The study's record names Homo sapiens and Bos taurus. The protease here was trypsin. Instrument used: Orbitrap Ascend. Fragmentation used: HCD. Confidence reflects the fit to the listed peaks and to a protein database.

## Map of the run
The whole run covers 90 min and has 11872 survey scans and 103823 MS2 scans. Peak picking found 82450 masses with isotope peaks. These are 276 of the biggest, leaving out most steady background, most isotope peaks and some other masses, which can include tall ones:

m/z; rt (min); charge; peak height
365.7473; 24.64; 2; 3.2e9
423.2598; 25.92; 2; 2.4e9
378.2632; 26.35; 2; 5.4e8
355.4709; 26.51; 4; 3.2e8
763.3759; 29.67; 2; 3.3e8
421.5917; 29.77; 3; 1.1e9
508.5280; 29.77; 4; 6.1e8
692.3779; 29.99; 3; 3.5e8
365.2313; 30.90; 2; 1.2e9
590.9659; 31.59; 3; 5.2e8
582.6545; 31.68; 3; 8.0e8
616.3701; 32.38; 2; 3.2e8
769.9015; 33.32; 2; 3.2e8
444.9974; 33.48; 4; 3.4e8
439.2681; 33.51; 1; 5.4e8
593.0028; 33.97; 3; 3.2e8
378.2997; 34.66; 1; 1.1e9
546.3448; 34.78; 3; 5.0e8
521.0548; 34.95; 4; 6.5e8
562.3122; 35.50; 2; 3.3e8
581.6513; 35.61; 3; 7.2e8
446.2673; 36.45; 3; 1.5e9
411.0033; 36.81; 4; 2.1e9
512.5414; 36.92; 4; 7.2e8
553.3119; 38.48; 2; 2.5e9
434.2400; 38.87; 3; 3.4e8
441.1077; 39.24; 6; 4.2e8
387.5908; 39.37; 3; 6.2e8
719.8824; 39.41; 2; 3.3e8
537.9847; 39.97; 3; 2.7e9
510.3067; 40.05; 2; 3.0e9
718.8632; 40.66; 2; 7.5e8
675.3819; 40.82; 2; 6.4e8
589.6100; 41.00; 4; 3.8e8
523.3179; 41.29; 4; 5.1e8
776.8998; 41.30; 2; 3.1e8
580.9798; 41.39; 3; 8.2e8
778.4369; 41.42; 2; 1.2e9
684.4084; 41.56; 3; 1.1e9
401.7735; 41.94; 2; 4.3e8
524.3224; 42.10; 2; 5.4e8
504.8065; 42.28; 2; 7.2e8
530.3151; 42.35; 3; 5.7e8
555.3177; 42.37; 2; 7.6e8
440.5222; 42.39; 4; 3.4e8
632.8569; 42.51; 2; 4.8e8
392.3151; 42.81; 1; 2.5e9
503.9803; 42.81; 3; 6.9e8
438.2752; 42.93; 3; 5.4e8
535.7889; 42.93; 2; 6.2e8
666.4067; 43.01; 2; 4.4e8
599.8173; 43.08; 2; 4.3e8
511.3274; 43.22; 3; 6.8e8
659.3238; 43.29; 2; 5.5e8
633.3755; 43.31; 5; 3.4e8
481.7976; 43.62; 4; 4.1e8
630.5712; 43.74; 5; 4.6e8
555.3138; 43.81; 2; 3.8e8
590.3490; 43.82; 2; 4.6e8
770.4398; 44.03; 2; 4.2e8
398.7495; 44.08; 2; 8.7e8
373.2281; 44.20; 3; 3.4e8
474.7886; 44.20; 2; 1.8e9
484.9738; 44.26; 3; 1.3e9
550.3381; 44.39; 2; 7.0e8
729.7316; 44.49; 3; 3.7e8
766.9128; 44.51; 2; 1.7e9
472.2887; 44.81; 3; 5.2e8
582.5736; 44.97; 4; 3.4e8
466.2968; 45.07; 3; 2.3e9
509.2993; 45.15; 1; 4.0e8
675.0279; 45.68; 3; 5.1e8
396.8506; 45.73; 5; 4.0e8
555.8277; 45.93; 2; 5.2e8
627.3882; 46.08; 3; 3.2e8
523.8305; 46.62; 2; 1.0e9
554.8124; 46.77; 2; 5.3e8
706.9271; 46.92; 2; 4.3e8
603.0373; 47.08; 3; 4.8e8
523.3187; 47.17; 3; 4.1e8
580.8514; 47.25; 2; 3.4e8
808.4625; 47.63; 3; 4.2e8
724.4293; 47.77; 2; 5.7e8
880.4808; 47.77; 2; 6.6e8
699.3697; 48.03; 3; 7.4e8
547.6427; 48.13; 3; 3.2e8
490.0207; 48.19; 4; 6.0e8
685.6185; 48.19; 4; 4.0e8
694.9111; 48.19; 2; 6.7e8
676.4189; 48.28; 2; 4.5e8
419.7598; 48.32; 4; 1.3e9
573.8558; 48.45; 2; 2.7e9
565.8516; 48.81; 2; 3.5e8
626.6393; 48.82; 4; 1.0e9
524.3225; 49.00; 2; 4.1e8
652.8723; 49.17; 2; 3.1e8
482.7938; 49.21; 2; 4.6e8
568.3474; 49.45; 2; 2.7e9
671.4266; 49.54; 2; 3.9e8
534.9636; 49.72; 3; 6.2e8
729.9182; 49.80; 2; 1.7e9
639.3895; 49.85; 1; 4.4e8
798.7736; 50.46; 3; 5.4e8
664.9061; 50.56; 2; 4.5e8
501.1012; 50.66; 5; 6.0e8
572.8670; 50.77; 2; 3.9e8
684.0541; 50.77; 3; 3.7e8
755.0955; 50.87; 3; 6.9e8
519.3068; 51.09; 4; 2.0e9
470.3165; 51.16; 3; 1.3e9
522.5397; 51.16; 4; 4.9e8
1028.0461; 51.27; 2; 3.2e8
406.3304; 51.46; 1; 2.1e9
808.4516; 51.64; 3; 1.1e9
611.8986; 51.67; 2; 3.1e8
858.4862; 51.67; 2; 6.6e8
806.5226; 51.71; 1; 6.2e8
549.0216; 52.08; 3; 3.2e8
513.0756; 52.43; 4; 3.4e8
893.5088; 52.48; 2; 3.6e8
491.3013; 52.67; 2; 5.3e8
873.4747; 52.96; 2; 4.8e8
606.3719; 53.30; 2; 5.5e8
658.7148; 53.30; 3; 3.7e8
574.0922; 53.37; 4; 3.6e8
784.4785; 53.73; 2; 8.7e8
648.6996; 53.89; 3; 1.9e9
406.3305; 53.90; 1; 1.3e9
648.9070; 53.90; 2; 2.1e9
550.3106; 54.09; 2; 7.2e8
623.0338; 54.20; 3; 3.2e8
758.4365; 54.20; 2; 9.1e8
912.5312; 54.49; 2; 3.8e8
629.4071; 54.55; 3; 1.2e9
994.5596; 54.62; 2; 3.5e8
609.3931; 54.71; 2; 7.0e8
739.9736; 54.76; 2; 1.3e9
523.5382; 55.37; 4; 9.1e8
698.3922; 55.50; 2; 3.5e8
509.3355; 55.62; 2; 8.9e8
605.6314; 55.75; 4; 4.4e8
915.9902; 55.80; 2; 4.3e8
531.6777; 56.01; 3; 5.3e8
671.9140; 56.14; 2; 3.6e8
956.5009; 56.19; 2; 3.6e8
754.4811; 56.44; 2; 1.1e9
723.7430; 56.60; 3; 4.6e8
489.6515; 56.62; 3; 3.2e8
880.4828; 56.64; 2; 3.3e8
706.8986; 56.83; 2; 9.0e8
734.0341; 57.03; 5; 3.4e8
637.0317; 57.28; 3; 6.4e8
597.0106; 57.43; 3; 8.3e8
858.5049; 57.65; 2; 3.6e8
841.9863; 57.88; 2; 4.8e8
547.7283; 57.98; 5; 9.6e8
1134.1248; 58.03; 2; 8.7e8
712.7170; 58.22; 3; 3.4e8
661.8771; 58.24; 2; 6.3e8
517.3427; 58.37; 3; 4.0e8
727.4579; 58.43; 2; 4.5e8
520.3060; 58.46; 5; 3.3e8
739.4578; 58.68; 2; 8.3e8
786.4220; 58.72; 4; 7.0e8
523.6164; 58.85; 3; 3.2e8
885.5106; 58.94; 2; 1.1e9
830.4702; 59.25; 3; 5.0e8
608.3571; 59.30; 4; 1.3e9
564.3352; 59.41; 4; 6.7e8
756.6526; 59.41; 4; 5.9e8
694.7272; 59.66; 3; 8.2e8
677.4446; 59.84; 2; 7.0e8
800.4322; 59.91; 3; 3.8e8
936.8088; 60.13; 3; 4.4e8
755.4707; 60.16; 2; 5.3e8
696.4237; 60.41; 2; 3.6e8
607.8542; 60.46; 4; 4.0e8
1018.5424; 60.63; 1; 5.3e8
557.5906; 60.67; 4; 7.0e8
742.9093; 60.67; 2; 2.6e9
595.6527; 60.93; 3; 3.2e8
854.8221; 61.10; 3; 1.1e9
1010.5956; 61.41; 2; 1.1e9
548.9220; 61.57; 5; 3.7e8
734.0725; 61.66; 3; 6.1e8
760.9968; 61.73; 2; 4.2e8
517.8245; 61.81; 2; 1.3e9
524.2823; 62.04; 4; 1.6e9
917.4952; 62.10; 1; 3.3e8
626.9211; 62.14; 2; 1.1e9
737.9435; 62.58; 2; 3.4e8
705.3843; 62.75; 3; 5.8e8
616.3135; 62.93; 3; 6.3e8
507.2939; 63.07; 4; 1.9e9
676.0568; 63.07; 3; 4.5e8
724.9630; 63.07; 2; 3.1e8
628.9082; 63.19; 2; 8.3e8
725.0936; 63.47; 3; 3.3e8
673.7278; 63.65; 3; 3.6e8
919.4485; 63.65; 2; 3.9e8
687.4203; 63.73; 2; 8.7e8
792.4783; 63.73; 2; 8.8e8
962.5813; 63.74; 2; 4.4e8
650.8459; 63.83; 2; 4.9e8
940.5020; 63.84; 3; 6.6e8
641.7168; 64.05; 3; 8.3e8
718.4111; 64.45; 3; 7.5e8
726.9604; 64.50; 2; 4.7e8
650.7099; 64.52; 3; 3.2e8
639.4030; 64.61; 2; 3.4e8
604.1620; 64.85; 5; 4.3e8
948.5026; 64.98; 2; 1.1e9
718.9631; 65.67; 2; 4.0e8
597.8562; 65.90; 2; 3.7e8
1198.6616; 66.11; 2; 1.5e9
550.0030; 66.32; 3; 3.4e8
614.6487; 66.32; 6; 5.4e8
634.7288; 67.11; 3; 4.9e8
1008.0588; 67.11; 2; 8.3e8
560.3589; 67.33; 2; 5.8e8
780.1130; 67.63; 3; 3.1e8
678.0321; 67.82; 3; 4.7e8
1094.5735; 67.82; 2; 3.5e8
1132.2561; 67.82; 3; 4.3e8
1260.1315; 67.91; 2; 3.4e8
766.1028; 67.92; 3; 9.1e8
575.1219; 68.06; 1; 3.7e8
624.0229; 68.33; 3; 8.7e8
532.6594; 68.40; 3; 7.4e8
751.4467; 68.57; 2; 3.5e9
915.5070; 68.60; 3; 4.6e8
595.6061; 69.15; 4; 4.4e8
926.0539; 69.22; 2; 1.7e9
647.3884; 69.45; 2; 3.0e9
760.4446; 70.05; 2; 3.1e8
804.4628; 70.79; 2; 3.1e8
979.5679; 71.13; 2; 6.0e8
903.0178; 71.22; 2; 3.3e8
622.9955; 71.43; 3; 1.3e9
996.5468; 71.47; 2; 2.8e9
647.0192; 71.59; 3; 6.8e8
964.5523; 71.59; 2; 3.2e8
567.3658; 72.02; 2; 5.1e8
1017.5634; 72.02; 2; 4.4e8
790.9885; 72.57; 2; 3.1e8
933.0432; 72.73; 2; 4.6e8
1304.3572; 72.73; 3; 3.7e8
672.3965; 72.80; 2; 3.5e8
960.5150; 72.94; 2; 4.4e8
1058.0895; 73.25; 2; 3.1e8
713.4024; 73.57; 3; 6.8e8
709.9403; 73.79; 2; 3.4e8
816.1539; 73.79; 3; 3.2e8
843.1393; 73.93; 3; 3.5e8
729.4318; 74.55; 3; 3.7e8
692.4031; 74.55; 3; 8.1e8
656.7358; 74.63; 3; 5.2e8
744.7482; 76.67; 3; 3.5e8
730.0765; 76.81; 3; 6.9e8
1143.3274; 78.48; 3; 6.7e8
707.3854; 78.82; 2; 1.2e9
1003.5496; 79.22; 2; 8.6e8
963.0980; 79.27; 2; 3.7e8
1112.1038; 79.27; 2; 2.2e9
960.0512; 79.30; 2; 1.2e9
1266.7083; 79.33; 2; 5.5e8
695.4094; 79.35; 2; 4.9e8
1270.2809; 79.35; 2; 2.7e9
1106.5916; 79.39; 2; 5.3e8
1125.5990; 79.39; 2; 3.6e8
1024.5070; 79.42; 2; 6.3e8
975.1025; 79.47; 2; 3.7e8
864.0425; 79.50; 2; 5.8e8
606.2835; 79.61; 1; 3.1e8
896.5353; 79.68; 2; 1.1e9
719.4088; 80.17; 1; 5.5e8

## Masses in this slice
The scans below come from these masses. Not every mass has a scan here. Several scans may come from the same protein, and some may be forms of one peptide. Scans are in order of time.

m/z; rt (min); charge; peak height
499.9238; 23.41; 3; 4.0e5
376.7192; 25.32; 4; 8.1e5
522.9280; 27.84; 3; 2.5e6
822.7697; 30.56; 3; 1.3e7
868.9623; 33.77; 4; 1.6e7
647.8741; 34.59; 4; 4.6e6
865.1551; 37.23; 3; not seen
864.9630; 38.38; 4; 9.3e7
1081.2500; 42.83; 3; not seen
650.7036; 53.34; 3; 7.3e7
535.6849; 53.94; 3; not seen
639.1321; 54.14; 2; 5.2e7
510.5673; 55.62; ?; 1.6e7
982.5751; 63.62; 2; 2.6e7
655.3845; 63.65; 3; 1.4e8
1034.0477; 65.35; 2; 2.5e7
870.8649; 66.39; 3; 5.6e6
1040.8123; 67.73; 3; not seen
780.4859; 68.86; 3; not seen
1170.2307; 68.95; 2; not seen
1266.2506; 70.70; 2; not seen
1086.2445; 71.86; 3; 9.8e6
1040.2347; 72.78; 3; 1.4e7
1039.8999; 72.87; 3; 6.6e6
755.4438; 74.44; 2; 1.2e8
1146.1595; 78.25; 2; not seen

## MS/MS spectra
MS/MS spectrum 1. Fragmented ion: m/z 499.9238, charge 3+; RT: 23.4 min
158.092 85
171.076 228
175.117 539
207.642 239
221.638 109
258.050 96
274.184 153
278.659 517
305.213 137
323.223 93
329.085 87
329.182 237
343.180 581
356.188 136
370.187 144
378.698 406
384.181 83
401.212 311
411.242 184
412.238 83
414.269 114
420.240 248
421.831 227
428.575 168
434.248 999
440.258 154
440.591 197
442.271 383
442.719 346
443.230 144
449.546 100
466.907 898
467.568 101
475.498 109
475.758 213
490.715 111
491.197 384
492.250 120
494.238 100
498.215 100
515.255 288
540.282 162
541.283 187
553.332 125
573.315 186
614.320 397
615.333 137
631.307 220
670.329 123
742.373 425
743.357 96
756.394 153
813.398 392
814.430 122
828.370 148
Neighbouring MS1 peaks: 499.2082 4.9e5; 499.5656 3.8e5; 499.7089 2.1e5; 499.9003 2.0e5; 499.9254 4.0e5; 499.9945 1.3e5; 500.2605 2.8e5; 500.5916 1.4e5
Peak annotations: b3^2 at 343.180; y1 at 175.117; b2^2 at 278.659; y6 at 742.373; b4^2 at 378.698; y5 at 614.320; b1 at 442.271; y3 at 401.212; y4 at 515.255; b7-H2O^2 at 540.282; b4 at 756.394; b4-NH3^2 at 370.187; tag ion at 305.213; a1 at 414.269; b1^2 at 221.638; y1-NH3 at 158.092; y3-NH3 at 384.181
Peptide call: (tmtpro)-HNEAQVNPER (secure, 99%)

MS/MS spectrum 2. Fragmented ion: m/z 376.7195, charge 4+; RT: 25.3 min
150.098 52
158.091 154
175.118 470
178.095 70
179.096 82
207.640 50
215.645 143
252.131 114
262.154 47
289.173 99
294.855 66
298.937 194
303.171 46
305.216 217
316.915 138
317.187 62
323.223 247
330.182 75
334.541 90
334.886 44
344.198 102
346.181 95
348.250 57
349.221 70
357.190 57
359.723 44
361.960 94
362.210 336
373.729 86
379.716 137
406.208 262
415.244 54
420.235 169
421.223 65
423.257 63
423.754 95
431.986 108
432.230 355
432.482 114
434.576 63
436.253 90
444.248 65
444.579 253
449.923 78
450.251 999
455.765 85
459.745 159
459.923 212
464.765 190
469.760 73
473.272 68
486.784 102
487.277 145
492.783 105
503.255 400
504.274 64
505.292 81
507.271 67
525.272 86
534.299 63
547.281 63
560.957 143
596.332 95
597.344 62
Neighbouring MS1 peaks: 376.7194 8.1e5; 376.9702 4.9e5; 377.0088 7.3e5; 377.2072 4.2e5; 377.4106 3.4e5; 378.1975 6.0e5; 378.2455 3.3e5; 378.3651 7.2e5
Peak annotations: y1 at 175.118; y5 at 503.255; y10^3 at 362.210; y4 at 406.208; y9^2 at 464.765; b1 at 420.235; y1-NH3 at 158.091; y7^2 at 379.716; y5^2 at 252.131; b6^3 at 334.541; y8^2 at 436.253; b4^2 at 373.729; y9-H2O^2 at 455.765; y6^2 at 330.182; b5^2 at 423.257; y10-NH3^2 at 534.299; b3^2 at 317.187; y2 at 262.154
Peptide call: (tmtpro)-DRGLVRPGSSR (secure, 99%)

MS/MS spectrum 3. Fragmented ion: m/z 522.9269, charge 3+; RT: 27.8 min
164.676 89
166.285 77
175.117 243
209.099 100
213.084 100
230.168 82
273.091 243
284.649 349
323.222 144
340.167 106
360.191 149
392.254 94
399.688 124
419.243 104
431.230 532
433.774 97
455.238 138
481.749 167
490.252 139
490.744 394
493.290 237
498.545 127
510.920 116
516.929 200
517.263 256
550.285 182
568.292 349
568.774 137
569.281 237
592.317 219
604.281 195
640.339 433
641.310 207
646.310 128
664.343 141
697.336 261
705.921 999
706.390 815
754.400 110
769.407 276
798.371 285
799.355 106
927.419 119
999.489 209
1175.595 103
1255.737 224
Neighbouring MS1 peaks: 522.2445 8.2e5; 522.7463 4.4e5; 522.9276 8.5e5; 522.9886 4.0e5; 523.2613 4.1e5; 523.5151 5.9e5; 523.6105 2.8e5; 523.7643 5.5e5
Peak annotations: y4 at 431.230; y5 at 568.292; y5^2 at 284.649; y7 at 798.371; b4 at 769.407; y6 at 697.336; prec-NH3^3 at 517.263; y1 at 175.117; b2 at 493.290; b6 at 999.489; prec-H2O^3 at 516.929; y3 at 360.191; b7^2 at 568.774; y7^2 at 399.688; y8 at 927.419; y6-H2O^2 at 340.167; b1 at 392.254
Peptide call: (tmtpro)-STFETEHAGQR (secure, 99%)

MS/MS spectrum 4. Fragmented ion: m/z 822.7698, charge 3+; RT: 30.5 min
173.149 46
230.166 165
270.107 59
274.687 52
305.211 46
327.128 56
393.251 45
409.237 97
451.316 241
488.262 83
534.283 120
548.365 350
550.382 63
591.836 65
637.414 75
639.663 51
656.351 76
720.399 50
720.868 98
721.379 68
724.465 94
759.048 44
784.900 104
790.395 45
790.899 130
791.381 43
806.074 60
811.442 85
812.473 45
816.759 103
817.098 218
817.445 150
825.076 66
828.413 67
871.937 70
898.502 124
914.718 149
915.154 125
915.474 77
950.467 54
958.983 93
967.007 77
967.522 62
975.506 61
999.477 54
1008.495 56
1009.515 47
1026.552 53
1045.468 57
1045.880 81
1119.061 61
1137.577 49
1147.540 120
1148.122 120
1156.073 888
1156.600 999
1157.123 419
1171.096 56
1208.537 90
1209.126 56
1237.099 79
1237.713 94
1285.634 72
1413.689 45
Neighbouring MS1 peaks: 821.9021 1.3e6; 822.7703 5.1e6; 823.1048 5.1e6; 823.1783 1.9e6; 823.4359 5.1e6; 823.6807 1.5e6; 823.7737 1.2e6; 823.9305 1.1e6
Peak annotations: y1 at 451.316; prec-NH3^3 at 817.098; y6 at 898.502; b2 at 534.283; b8^2 at 784.900; prec-H2O^3 at 816.759; b7^2 at 720.868; y12^2 at 967.007; b6^2 at 656.351; y3 at 637.414; b10^2 at 871.937; b9^2 at 828.413; b5^2 at 591.836; y2 at 550.382; b13^2 at 1008.495; b12-NH3^2 at 950.467; b13-H2O^2 at 999.477; y7 at 1026.552; y8-H2O at 1137.577; tag ion at 305.211; y10 at 1413.689
Peptide call: (tmtpro)-NDK(tmtpro)SEEEQSSSSVK(tmtpro) (secure, 99%)

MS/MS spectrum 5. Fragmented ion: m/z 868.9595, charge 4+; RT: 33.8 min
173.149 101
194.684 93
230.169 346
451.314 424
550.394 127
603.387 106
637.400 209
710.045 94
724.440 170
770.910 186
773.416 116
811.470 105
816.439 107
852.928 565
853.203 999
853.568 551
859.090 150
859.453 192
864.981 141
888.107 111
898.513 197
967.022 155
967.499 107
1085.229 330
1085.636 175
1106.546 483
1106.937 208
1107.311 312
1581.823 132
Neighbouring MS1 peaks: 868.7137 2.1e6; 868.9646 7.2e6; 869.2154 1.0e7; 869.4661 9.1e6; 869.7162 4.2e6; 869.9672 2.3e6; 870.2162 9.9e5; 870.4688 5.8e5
Against scan 4, the neutral mass is about 1006.52 Da heavier. Recurring here: that scan's y1, y2, y6 and y12^2.
Peak annotations: y1 at 451.314; y6 at 898.513; b8^2 at 770.910; y4 at 724.440; y12^2 at 967.022; y2 at 550.394; b12^3 at 773.416; b13^3 at 816.439; b3 at 603.387; y5 at 811.470
Peptide call: (tmtpro)-QAVEM(ox)K(tmtpro)NDK(tmtpro)SEEEQSSSSVK(tmtpro) (probable, 90%)

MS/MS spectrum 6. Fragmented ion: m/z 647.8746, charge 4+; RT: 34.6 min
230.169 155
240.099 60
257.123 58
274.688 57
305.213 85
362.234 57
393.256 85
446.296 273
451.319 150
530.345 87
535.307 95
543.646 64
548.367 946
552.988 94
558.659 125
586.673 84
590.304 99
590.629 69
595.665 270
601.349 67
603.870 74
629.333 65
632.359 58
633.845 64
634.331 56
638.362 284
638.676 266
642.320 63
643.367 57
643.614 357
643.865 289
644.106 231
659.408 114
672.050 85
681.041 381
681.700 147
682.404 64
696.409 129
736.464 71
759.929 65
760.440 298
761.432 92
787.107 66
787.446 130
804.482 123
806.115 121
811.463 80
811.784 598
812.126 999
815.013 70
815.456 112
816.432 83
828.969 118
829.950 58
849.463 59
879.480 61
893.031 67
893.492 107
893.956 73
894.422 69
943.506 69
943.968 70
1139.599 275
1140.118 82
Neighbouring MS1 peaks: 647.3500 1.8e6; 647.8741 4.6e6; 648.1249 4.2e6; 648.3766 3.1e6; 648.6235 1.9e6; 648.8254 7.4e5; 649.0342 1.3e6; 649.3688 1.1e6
Peak annotations: y2 at 548.367; b13^3 at 681.041; prec-NH3^4 at 643.614; b9^2 at 760.440; prec-NH3^4 iso1 at 643.865; b12^3 at 638.362; b3^2 at 446.296; b11^3 at 595.665; y1 at 451.319; y4-NH3 at 787.446; b8^2 at 696.409; y4 at 804.482; b10^2 at 828.969; y3-NH3 at 659.408; y6^2 at 535.307; b10^3 at 552.988; b5^2 at 530.345; tag ion at 305.213; b6^2 at 603.870; y12^2 at 849.463; internal QQ at 257.123; b1 at 362.234; prec-H2O^4 at 643.367; y2^2 at 274.688
Peptide call: (tmtpro)-GPK(tmtpro)PAFGQQHQQQPK(tmtpro) (secure, 99%)

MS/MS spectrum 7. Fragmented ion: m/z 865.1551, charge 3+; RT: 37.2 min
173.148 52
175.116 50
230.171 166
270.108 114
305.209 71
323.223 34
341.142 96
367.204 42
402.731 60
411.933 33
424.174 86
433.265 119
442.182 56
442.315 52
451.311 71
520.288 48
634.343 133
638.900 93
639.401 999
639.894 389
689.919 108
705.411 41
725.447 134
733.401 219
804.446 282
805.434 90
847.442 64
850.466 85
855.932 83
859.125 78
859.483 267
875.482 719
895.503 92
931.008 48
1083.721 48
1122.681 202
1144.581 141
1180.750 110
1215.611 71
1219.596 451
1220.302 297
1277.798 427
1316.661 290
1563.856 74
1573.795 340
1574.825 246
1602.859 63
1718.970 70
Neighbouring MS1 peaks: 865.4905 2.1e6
Peak annotations: y6^2 at 639.401; b6 at 875.482; y6 at 1277.798; b11 at 1316.661; b5 at 804.446; prec-NH3^3 at 859.483; b4 at 733.401; b9 at 1144.581; y8^2 at 725.447; b3 at 634.343; b1 at 433.265; internal PGD at 270.108; y5 at 1180.750; y7^2 at 689.919; internal APGD at 341.142; y12^2 at 895.503; y1 at 451.311; b10 at 1215.611; y11 at 1718.970; y2^2 at 442.315; y4 at 1083.721; a4 at 705.411
Peptide call: (tmtpro)-QSNVAAPGDATPPAEK(tmtpro)K(tmtpro) (secure, 99%)

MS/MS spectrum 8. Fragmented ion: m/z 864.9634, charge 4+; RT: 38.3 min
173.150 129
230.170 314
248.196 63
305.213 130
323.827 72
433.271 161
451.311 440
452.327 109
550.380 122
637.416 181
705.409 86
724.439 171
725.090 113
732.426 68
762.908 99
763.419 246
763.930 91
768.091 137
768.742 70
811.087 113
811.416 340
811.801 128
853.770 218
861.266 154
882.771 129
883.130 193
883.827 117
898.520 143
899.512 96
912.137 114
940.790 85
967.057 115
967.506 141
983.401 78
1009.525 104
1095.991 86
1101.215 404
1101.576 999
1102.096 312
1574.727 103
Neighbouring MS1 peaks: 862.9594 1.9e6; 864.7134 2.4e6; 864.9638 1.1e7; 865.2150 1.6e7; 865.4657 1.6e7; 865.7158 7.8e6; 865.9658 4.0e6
Relative to scan 5, this peptide measures about 15.98 Da lighter. Recurring here: that scan's y1, y4 and y6. Moved by the same mass, divided by the ion's charge: that scan's b8^2 to 762.908, b12^3 to 768.091.
Peak annotations: y1 at 451.311; b14^3 at 853.770; y3 at 637.416; y4 at 724.439; b1 at 433.271; y6 at 898.520; b12^3 at 768.091; tag ion at 305.213; y2 at 550.380; b13^3 at 811.087; y7-NH3 at 1009.525; b8^2 at 762.908; b7^2 at 705.409; b4 at 732.426
Peptide call: (tmtpro)-QAVEMK(tmtpro)NDK(tmtpro)SEEEQSSSSVK(tmtpro) (secure, 99%)

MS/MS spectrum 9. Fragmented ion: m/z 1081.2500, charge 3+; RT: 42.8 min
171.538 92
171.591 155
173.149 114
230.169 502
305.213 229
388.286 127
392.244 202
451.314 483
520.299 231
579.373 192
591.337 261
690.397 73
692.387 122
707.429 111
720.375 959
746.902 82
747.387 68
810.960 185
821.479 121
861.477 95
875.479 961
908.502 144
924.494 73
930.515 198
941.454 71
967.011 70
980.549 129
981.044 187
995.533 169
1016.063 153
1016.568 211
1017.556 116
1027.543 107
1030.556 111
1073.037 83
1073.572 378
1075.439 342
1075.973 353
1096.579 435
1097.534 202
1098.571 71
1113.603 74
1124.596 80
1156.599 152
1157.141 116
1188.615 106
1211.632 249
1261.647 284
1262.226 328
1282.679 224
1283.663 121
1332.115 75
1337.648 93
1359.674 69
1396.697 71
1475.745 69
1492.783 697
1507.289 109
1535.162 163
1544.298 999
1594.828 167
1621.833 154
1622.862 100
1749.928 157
Peak annotations: b11^2 at 875.479; b4 at 720.375; y11 at 1492.783; y1 at 451.314; y7 at 1096.579; b15^2 at 1073.572; b3 at 591.337; y8 at 1211.632; b2 at 520.299; tag ion at 305.213; b14^2 iso1 at 1016.568; b1 at 392.244; b6 at 930.515; y2 at 579.373; b13^2 iso1 at 981.044; b10^2 at 810.960; y6 at 995.533; b11 at 1749.928; y12 at 1621.833; b14^2 at 1016.063; y16^2 at 1156.599; y5 at 908.502; b13^2 at 980.549; a4 at 692.387; y4 at 821.479; b7 at 1017.556; y3 at 707.429; b9 at 1188.615; y11^2 at 746.902; y3-NH3 at 690.397; y11-NH3 at 1475.745
Peptide call: (tmtpro)-SQAEPLSGNK(tmtpro)EPLADTSSNQQK(tmtpro) (secure, 99%)

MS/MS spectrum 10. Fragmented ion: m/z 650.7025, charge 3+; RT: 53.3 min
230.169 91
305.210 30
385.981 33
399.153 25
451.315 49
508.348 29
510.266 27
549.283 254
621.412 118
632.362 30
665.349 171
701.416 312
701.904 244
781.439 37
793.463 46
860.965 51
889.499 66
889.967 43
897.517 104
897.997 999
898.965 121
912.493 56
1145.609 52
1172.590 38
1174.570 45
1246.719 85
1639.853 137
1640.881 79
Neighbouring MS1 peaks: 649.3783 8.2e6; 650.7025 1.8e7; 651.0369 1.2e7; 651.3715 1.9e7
Peak annotations: y10^2 at 701.416; b2 at 549.283; b9^2 at 665.349; y3 at 621.412; y1 at 451.315; y5 at 793.463; tag ion at 305.210; y2 at 508.348
Peptide call: (tmtpro)-EDLRLPEGDLGK(tmtpro) (favoured, 80%)

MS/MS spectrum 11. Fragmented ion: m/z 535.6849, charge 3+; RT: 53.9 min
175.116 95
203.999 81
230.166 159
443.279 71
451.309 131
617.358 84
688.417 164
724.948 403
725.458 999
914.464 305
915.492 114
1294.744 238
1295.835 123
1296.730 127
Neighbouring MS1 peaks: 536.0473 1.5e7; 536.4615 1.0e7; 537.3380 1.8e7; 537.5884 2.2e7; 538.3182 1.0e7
Peak annotations: none
Peptide call: no peptide assigned

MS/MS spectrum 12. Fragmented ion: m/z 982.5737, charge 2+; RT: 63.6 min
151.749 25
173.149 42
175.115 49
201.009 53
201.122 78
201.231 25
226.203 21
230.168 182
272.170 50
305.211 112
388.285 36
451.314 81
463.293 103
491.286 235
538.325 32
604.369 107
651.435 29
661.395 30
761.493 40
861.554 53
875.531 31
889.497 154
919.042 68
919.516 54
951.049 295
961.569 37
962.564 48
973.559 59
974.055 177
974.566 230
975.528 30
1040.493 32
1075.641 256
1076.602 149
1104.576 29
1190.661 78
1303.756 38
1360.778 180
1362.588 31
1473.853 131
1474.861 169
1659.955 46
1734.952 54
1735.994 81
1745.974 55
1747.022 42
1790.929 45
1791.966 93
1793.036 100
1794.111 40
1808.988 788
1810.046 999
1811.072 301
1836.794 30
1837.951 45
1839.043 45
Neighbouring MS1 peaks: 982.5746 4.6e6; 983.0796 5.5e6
Peak annotations: y7 at 1075.641; b1 at 491.286; y10 at 1360.778; prec-NH3^2 at 974.055; y11 iso1 at 1474.861; b5 at 889.497; y11 at 1473.853; tag ion at 305.211; b2 at 604.369; a1 at 463.293; y8 at 1190.661; prec-H2O^2 at 973.559; y2 at 272.170; y1 at 175.115; y6 at 962.564; y4 at 761.493; y9 at 1303.756; y7^2 at 538.325; y5 at 875.531; b3 at 661.395
Peptide call: (tmtpro)-WIGLDLSNGK(tmtpro)PR (secure, 99%)

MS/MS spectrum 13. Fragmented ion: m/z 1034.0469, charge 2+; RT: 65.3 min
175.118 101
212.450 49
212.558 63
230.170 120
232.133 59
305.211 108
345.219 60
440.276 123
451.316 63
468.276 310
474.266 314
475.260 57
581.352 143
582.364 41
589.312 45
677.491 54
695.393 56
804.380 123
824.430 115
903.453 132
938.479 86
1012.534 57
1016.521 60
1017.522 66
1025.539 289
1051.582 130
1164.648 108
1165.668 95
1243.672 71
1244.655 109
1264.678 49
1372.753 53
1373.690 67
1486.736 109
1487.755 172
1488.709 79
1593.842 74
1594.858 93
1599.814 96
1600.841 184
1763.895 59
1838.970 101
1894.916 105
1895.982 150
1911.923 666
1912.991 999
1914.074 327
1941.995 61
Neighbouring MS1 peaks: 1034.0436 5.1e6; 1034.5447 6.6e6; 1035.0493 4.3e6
Peak annotations: y4 at 474.266; b1 at 468.276; prec-NH3^2 at 1025.539; b2 at 581.352; y8 at 903.453; b6 at 1051.582; a1 at 440.276; y7 at 804.380; b4 at 824.430; y13 at 1486.736; tag ion at 305.211; b7 at 1164.648; y1 at 175.118; y14 at 1599.814; b11 iso1 at 1594.858; b5 at 938.479; b11 at 1593.842; y11 at 1243.672; y9 iso1 at 1017.522; y3 at 345.219; y9 at 1016.521; b3 at 695.393
Peptide call: (tmtpro)-YINENLIVNTDELGR (secure, 99%)

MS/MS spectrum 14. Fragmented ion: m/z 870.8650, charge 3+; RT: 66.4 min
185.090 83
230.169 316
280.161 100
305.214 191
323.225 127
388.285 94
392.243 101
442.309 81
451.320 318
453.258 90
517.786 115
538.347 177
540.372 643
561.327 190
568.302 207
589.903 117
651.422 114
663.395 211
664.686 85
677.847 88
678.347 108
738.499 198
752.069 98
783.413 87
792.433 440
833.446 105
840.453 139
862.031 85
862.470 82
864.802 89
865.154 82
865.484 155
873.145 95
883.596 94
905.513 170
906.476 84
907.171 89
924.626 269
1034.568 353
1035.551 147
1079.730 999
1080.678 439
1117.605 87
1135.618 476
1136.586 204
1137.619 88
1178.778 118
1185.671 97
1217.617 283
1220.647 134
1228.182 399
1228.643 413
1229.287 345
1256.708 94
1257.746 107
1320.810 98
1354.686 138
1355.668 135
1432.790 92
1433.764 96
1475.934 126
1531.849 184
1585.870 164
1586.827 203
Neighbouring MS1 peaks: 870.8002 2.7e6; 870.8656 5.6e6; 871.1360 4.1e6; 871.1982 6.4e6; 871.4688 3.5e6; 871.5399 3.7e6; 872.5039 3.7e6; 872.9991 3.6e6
Peak annotations: y4 at 1079.730; y4^2 at 540.372; b8 at 1135.618; b5 at 792.433; b7 at 1034.568; y1 at 451.320; b4 at 663.395; y8^2 at 738.499; tag ion at 305.214; b12 at 1531.849; b6 at 905.513; y5^2 at 589.903; b1 at 392.243; b11 at 1432.790; b8-H2O at 1117.605; y2^2 at 442.309
Peptide call: (tmtpro)-STGLELETPSLVPVK(tmtpro)K(tmtpro) (secure, 99%)

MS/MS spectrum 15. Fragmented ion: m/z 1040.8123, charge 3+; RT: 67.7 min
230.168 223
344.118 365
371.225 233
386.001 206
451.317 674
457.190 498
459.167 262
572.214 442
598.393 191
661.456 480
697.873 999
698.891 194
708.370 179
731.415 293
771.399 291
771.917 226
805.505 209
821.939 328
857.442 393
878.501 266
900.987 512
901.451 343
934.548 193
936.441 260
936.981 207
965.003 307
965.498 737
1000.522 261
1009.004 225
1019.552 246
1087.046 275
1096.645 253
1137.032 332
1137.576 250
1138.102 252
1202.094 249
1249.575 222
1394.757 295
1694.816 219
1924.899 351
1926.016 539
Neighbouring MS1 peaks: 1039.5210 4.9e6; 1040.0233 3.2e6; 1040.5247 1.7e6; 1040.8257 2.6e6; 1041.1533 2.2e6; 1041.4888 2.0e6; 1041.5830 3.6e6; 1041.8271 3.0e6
Peak annotations: y9^2 at 697.873; y1 at 451.317; y13^2 at 900.987; b4 at 457.190; b5 at 572.214; y12^2 at 857.442; y11^2 at 821.939; y15^2 at 965.003; y9 at 1394.757; y16^2 at 1000.522
Peptide call: (ac)-ADDLDFETGDAGASATFPMQC(cam)SALRK(tmtpro) (probable, 90%)

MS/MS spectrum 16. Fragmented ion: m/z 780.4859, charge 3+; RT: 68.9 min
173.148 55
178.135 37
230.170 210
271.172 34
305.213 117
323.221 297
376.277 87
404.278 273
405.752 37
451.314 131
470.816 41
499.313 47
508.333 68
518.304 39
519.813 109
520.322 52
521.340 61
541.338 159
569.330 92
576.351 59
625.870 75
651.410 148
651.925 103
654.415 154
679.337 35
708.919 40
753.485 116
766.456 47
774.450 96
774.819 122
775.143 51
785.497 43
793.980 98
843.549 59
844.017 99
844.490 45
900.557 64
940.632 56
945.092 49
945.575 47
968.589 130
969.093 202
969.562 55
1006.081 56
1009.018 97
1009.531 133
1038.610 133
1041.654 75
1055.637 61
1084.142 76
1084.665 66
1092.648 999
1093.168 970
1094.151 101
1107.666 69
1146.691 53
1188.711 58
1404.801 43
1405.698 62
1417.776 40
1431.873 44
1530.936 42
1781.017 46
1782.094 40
Peak annotations: b1 at 404.278; y12^2 iso1 at 969.093; b2 at 541.338; b3 at 654.415; y6^2 at 651.410; b7 at 1038.610; y1 at 451.314; y12^2 at 968.589; prec-NH3^3 at 774.819; tag ion at 305.213; b4 at 753.485; b7^2 at 519.813; y9^2 at 793.980; a1 at 376.277; y4^2 at 521.340; b8^2 at 576.351; y3 at 940.632; y3^2 at 470.816; y11-NH3 at 1782.094; y7^2 at 708.919; b5^2 at 405.752; b2^2 at 271.172
Peptide call: (tmtpro)-VHLVGIDIFTGK(tmtpro)K(tmtpro) (secure, 99%)

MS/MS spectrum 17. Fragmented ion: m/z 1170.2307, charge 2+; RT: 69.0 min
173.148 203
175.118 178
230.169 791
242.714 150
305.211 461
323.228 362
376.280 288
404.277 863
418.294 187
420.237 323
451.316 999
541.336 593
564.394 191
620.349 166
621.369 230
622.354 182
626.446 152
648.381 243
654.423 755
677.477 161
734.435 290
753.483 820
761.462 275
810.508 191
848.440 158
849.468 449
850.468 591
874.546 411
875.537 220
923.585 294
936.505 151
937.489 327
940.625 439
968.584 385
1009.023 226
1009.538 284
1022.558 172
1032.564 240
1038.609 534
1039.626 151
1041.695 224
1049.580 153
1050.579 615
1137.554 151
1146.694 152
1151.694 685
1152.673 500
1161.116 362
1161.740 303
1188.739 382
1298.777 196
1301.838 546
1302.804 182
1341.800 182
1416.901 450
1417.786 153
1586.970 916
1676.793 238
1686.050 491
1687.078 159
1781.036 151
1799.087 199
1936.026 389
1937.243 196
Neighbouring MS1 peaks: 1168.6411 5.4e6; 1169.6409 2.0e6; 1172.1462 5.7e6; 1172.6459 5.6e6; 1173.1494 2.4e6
Same neutral mass as scan 16, at another charge and at about the same time. Recurring here: scan 16's b1, b2, b3, b4, b7, y1, y3 and y12^2.
Peak annotations: y1 at 451.316; y9 at 1586.970; b1 at 404.277; b4 at 753.483; b3 at 654.423; b8 at 1151.694; b2 at 541.336; y6 at 1301.838; b7 at 1038.609; y10 at 1686.050; tag ion at 305.211; y3 at 940.625; y12^2 at 968.584; y5 at 1188.739; prec-NH3^2 at 1161.740; b6 at 923.585; a1 at 376.280; y4 at 1041.695; y11 at 1799.087; b9 at 1298.777; b5 at 810.508
Peptide call: (tmtpro)-VHLVGIDIFTGK(tmtpro)K(tmtpro) (secure, 99%)

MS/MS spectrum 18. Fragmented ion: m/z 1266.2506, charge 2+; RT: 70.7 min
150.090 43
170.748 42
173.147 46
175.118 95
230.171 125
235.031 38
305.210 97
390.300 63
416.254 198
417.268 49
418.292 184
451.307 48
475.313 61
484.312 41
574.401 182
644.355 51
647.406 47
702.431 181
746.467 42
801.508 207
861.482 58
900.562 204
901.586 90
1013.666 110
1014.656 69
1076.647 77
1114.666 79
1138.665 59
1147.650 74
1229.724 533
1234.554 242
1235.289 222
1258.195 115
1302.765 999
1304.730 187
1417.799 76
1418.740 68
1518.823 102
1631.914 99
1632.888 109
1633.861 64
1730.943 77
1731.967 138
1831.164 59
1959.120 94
Peak annotations: y8 at 1302.765; b9 at 1229.724; b5 at 801.508; b6 at 900.562; y3 at 416.254; b1 at 418.292; b4 at 702.431; b7 at 1013.666; y10 at 1518.823; y11 at 1631.914; tag ion at 305.210; y1 at 175.118; y6 at 1076.647; y9 at 1417.799; a1 at 390.300; b2 at 475.313; y5 at 644.355
Peptide call: (tmtpro)-LGVQVVITDPEK(tmtpro)LDQIR (secure, 99%)

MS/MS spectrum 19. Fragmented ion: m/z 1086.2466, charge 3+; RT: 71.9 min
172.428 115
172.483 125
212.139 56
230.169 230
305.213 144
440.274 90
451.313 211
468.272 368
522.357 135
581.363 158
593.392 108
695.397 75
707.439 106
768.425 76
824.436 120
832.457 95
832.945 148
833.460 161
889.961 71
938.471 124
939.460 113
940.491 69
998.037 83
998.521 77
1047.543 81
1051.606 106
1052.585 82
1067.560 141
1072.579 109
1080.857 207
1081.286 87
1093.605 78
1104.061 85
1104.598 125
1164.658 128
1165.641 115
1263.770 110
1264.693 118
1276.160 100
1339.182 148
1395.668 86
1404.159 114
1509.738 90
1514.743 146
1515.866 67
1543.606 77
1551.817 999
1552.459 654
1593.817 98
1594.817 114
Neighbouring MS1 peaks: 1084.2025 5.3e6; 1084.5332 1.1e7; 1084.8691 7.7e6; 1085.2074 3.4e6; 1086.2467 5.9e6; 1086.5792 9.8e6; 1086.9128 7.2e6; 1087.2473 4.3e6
Compared with scan 13, this peptide measures about 1189.64 Da heavier. Shared peaks include that scan's b1, b2, b3, b4, b5, b7 and b11.
Peak annotations: b1 at 468.272; y1 at 451.313; b2 at 581.363; tag ion at 305.213; y2 at 522.357; b7 at 1164.658; b5 at 938.471; b4 at 824.436; b11 iso1 at 1594.817; y3 at 593.392; y4 at 707.439; b11 at 1593.817; y12^2 at 832.457; a1 at 440.274; b3 at 695.397; y13^2 at 889.961; y14^2 at 940.491
Peptide call: (tmtpro)-YINENLIVNTDELGRDC(cam)LINAAK(tmtpro) (secure, 99%)

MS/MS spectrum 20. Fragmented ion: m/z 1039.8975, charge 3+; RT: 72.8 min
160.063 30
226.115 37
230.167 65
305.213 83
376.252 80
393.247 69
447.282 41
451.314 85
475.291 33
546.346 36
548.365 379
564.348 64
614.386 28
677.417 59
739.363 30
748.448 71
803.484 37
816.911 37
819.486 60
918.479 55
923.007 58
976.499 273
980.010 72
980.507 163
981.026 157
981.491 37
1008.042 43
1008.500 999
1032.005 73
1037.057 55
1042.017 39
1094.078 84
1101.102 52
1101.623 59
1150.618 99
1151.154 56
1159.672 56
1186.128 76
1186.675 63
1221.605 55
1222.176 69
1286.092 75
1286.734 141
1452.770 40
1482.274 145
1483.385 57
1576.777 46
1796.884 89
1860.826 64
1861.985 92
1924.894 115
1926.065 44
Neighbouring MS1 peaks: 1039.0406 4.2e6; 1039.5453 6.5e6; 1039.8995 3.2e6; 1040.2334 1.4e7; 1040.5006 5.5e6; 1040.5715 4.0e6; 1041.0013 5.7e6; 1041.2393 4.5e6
Peak annotations: y2 at 548.365; b17^2 iso1 at 980.507; y1 at 451.314; tag ion at 305.213; b1 at 376.252; b17^2 at 980.010; y4 at 748.448; y5 at 819.486; y3 at 677.417; y8 at 1159.672; b7 at 918.479; b2 at 447.282; b3 at 546.346
Peptide call: (tmtpro)-AAVAGEDGRMIAGQVLDINLAAEPK(tmtpro) (probable, 90%)

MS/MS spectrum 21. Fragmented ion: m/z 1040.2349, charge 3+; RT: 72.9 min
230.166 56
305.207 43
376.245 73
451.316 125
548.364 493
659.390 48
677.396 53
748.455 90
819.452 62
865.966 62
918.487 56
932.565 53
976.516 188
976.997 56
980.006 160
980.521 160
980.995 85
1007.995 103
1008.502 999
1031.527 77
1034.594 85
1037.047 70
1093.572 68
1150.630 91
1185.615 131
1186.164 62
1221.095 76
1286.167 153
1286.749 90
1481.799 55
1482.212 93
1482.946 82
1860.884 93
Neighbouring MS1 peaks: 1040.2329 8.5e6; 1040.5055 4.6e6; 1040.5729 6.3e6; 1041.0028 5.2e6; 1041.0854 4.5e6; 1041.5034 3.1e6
Peak annotations: y2 at 548.364; b17^2 at 980.006; b21^2 at 1185.615; y1 at 451.316; y4 at 748.455; b1 at 376.245; b19^2 at 1093.572; b15^2 at 865.966; b7 at 918.487; y6 at 932.565; y3 at 677.396; y3-H2O at 659.390
Peptide call: (tmtpro)-AAVAGEDGRMIAGQVLDINLAAEPK(tmtpro) picked at isotope +1 (probable, 90%)

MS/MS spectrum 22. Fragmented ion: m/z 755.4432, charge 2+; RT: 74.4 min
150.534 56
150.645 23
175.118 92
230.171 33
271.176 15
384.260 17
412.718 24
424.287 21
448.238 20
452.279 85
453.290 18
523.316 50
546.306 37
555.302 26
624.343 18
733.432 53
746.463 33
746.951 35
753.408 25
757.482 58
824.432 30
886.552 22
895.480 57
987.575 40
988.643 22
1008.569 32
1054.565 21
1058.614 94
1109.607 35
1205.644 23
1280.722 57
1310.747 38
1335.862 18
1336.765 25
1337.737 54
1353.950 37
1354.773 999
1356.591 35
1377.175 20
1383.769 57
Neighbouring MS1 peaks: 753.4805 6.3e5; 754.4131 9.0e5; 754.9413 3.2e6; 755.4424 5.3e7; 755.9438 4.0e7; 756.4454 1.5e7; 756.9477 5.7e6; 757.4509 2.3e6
Peak annotations: y10 at 1058.614; y1 at 175.118; b1 at 452.279; y7 at 757.482; b6 at 895.480; b2 at 523.316; y9 at 987.575; b8 at 1109.607; b7 at 1008.569; b5 at 824.432; b4 at 753.408; a1 at 424.287; y3-NH3 at 384.260; y2-NH3 at 271.176
Peptide call: (tmtpro)-FATEAAITILR (secure, 99%)

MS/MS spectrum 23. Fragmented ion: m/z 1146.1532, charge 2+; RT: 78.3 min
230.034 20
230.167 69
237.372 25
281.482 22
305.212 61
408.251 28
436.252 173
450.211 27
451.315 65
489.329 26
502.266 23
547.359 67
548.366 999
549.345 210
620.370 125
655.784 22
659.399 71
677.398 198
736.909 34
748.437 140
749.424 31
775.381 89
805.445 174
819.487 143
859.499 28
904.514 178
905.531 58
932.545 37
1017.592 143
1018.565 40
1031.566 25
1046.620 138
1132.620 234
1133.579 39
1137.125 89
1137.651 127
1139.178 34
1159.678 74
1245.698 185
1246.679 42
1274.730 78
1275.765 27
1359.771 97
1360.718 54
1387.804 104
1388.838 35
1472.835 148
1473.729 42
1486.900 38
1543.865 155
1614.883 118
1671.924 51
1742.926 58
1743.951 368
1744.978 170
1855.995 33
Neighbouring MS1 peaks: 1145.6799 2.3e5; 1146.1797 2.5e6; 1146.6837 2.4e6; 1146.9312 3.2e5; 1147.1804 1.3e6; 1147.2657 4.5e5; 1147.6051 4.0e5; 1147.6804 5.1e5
Compared with scan 20, this peptide measures about 826.38 Da lighter. The peaks in common include that scan's y1, y2, y4, y5 and y8.
Peak annotations: y2 at 548.366; b14 at 1743.951; b8 at 1132.620; b2 at 549.345; b4 at 677.398; b9 at 1245.698; b6 at 904.514; b5 at 805.445; b1 at 436.252; b12 at 1543.865; b11 at 1472.835; y5 at 819.487; b7 at 1017.592; y4 at 748.437; y7 at 1046.620; prec-NH3^2 at 1137.651; b3 at 620.370; b13 at 1614.883; y10 at 1387.804; b10 at 1359.771; y9 at 1274.730; y8 at 1159.678; b4-H2O at 659.399; y1 at 451.315; tag ion at 305.212; y13 at 1671.924; y11 at 1486.900; a1 at 408.251
Peptide call: (tmtpro)-MIAGQVLDINLAAEPK(tmtpro) (secure, 99%)

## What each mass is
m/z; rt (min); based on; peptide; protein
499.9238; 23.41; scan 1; (tmtpro)-HNEAQVNPER; TCP1
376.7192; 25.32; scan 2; (tmtpro)-DRGLVRPGSSR; YLPM1
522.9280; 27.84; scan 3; (tmtpro)-STFETEHAGQR; YLPM1
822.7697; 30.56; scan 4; (tmtpro)-NDK(tmtpro)SEEEQSSSSVK(tmtpro); HNRNPC
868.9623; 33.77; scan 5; (tmtpro)-QAVEM(ox)K(tmtpro)NDK(tmtpro)SEEEQSSSSVK(tmtpro); HNRNPC
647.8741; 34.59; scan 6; (tmtpro)-GPK(tmtpro)PAFGQQHQQQPK(tmtpro); YLPM1
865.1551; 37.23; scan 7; (tmtpro)-QSNVAAPGDATPPAEK(tmtpro)K(tmtpro); PPP1R10
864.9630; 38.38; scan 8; (tmtpro)-QAVEMK(tmtpro)NDK(tmtpro)SEEEQSSSSVK(tmtpro); HNRNPC
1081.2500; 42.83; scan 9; (tmtpro)-SQAEPLSGNK(tmtpro)EPLADTSSNQQK(tmtpro); YLPM1
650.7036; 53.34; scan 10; (tmtpro)-EDLRLPEGDLGK(tmtpro) (uncertain); EIF5A (or a close relative), if the peptide is right
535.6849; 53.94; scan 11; unlabelled; -
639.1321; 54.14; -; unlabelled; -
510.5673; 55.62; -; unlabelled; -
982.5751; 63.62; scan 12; (tmtpro)-WIGLDLSNGK(tmtpro)PR; TCP1
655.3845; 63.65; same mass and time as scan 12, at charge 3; (tmtpro)-WIGLDLSNGK(tmtpro)PR; TCP1
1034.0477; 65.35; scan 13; (tmtpro)-YINENLIVNTDELGR; TCP1
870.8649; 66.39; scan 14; (tmtpro)-STGLELETPSLVPVK(tmtpro)K(tmtpro); PPP1R10
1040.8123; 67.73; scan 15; (ac)-ADDLDFETGDAGASATFPMQC(cam)SALRK(tmtpro); EIF5A (or a close relative)
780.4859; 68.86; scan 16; (tmtpro)-VHLVGIDIFTGK(tmtpro)K(tmtpro); EIF5A (or a close relative)
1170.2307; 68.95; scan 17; (tmtpro)-VHLVGIDIFTGK(tmtpro)K(tmtpro); EIF5A (or a close relative)
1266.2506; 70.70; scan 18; (tmtpro)-LGVQVVITDPEK(tmtpro)LDQIR; TCP1
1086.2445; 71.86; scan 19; (tmtpro)-YINENLIVNTDELGRDC(cam)LINAAK(tmtpro); TCP1
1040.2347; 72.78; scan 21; (tmtpro)-AAVAGEDGRMIAGQVLDINLAAEPK(tmtpro) picked at isotope +1; HNRNPC
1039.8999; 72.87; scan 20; (tmtpro)-AAVAGEDGRMIAGQVLDINLAAEPK(tmtpro); HNRNPC
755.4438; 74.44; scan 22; (tmtpro)-FATEAAITILR; TCP1
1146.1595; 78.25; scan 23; (tmtpro)-MIAGQVLDINLAAEPK(tmtpro); HNRNPC

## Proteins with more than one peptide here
- Scans 1, 12, 13, 18, 19 and 22: 6 peptides of T-complex protein 1 subunit alpha (TCP1, P17987). These scans cover residues 131-153, 248-264, 471-480, 485-496 and 516-526 of its 556 residues.
- Scans 2, 3, 6 and 9: 4 peptides of YLP motif-containing protein 1 (YLPM1, P49750). These scans cover residues 839-875, 1080-1090 and 1673-1683 of its 2146 residues.
- Scans 4, 5, 8, 20, 21 and 23: 4 peptides of Heterogeneous nuclear ribonucleoproteins C1/C2 (HNRNPC, P07910). These scans cover residues 65-89 and 224-243 of its 306 residues.
- Scans 7 and 14: 2 peptides of Serine/threonine-protein phosphatase 1 regulatory subunit 10 (PPP1R10, Q96QC0). These scans cover residues 210-225 and 246-262 of its 940 residues.
- Scans 15, 16 and 17: 2 peptides of Eukaryotic translation initiation factor 5A-1 (EIF5A, P63241). These scans cover residues 2-27 and 56-68 of its 154 residues. Each could also come from a close relative. Scan 10 may belong here too.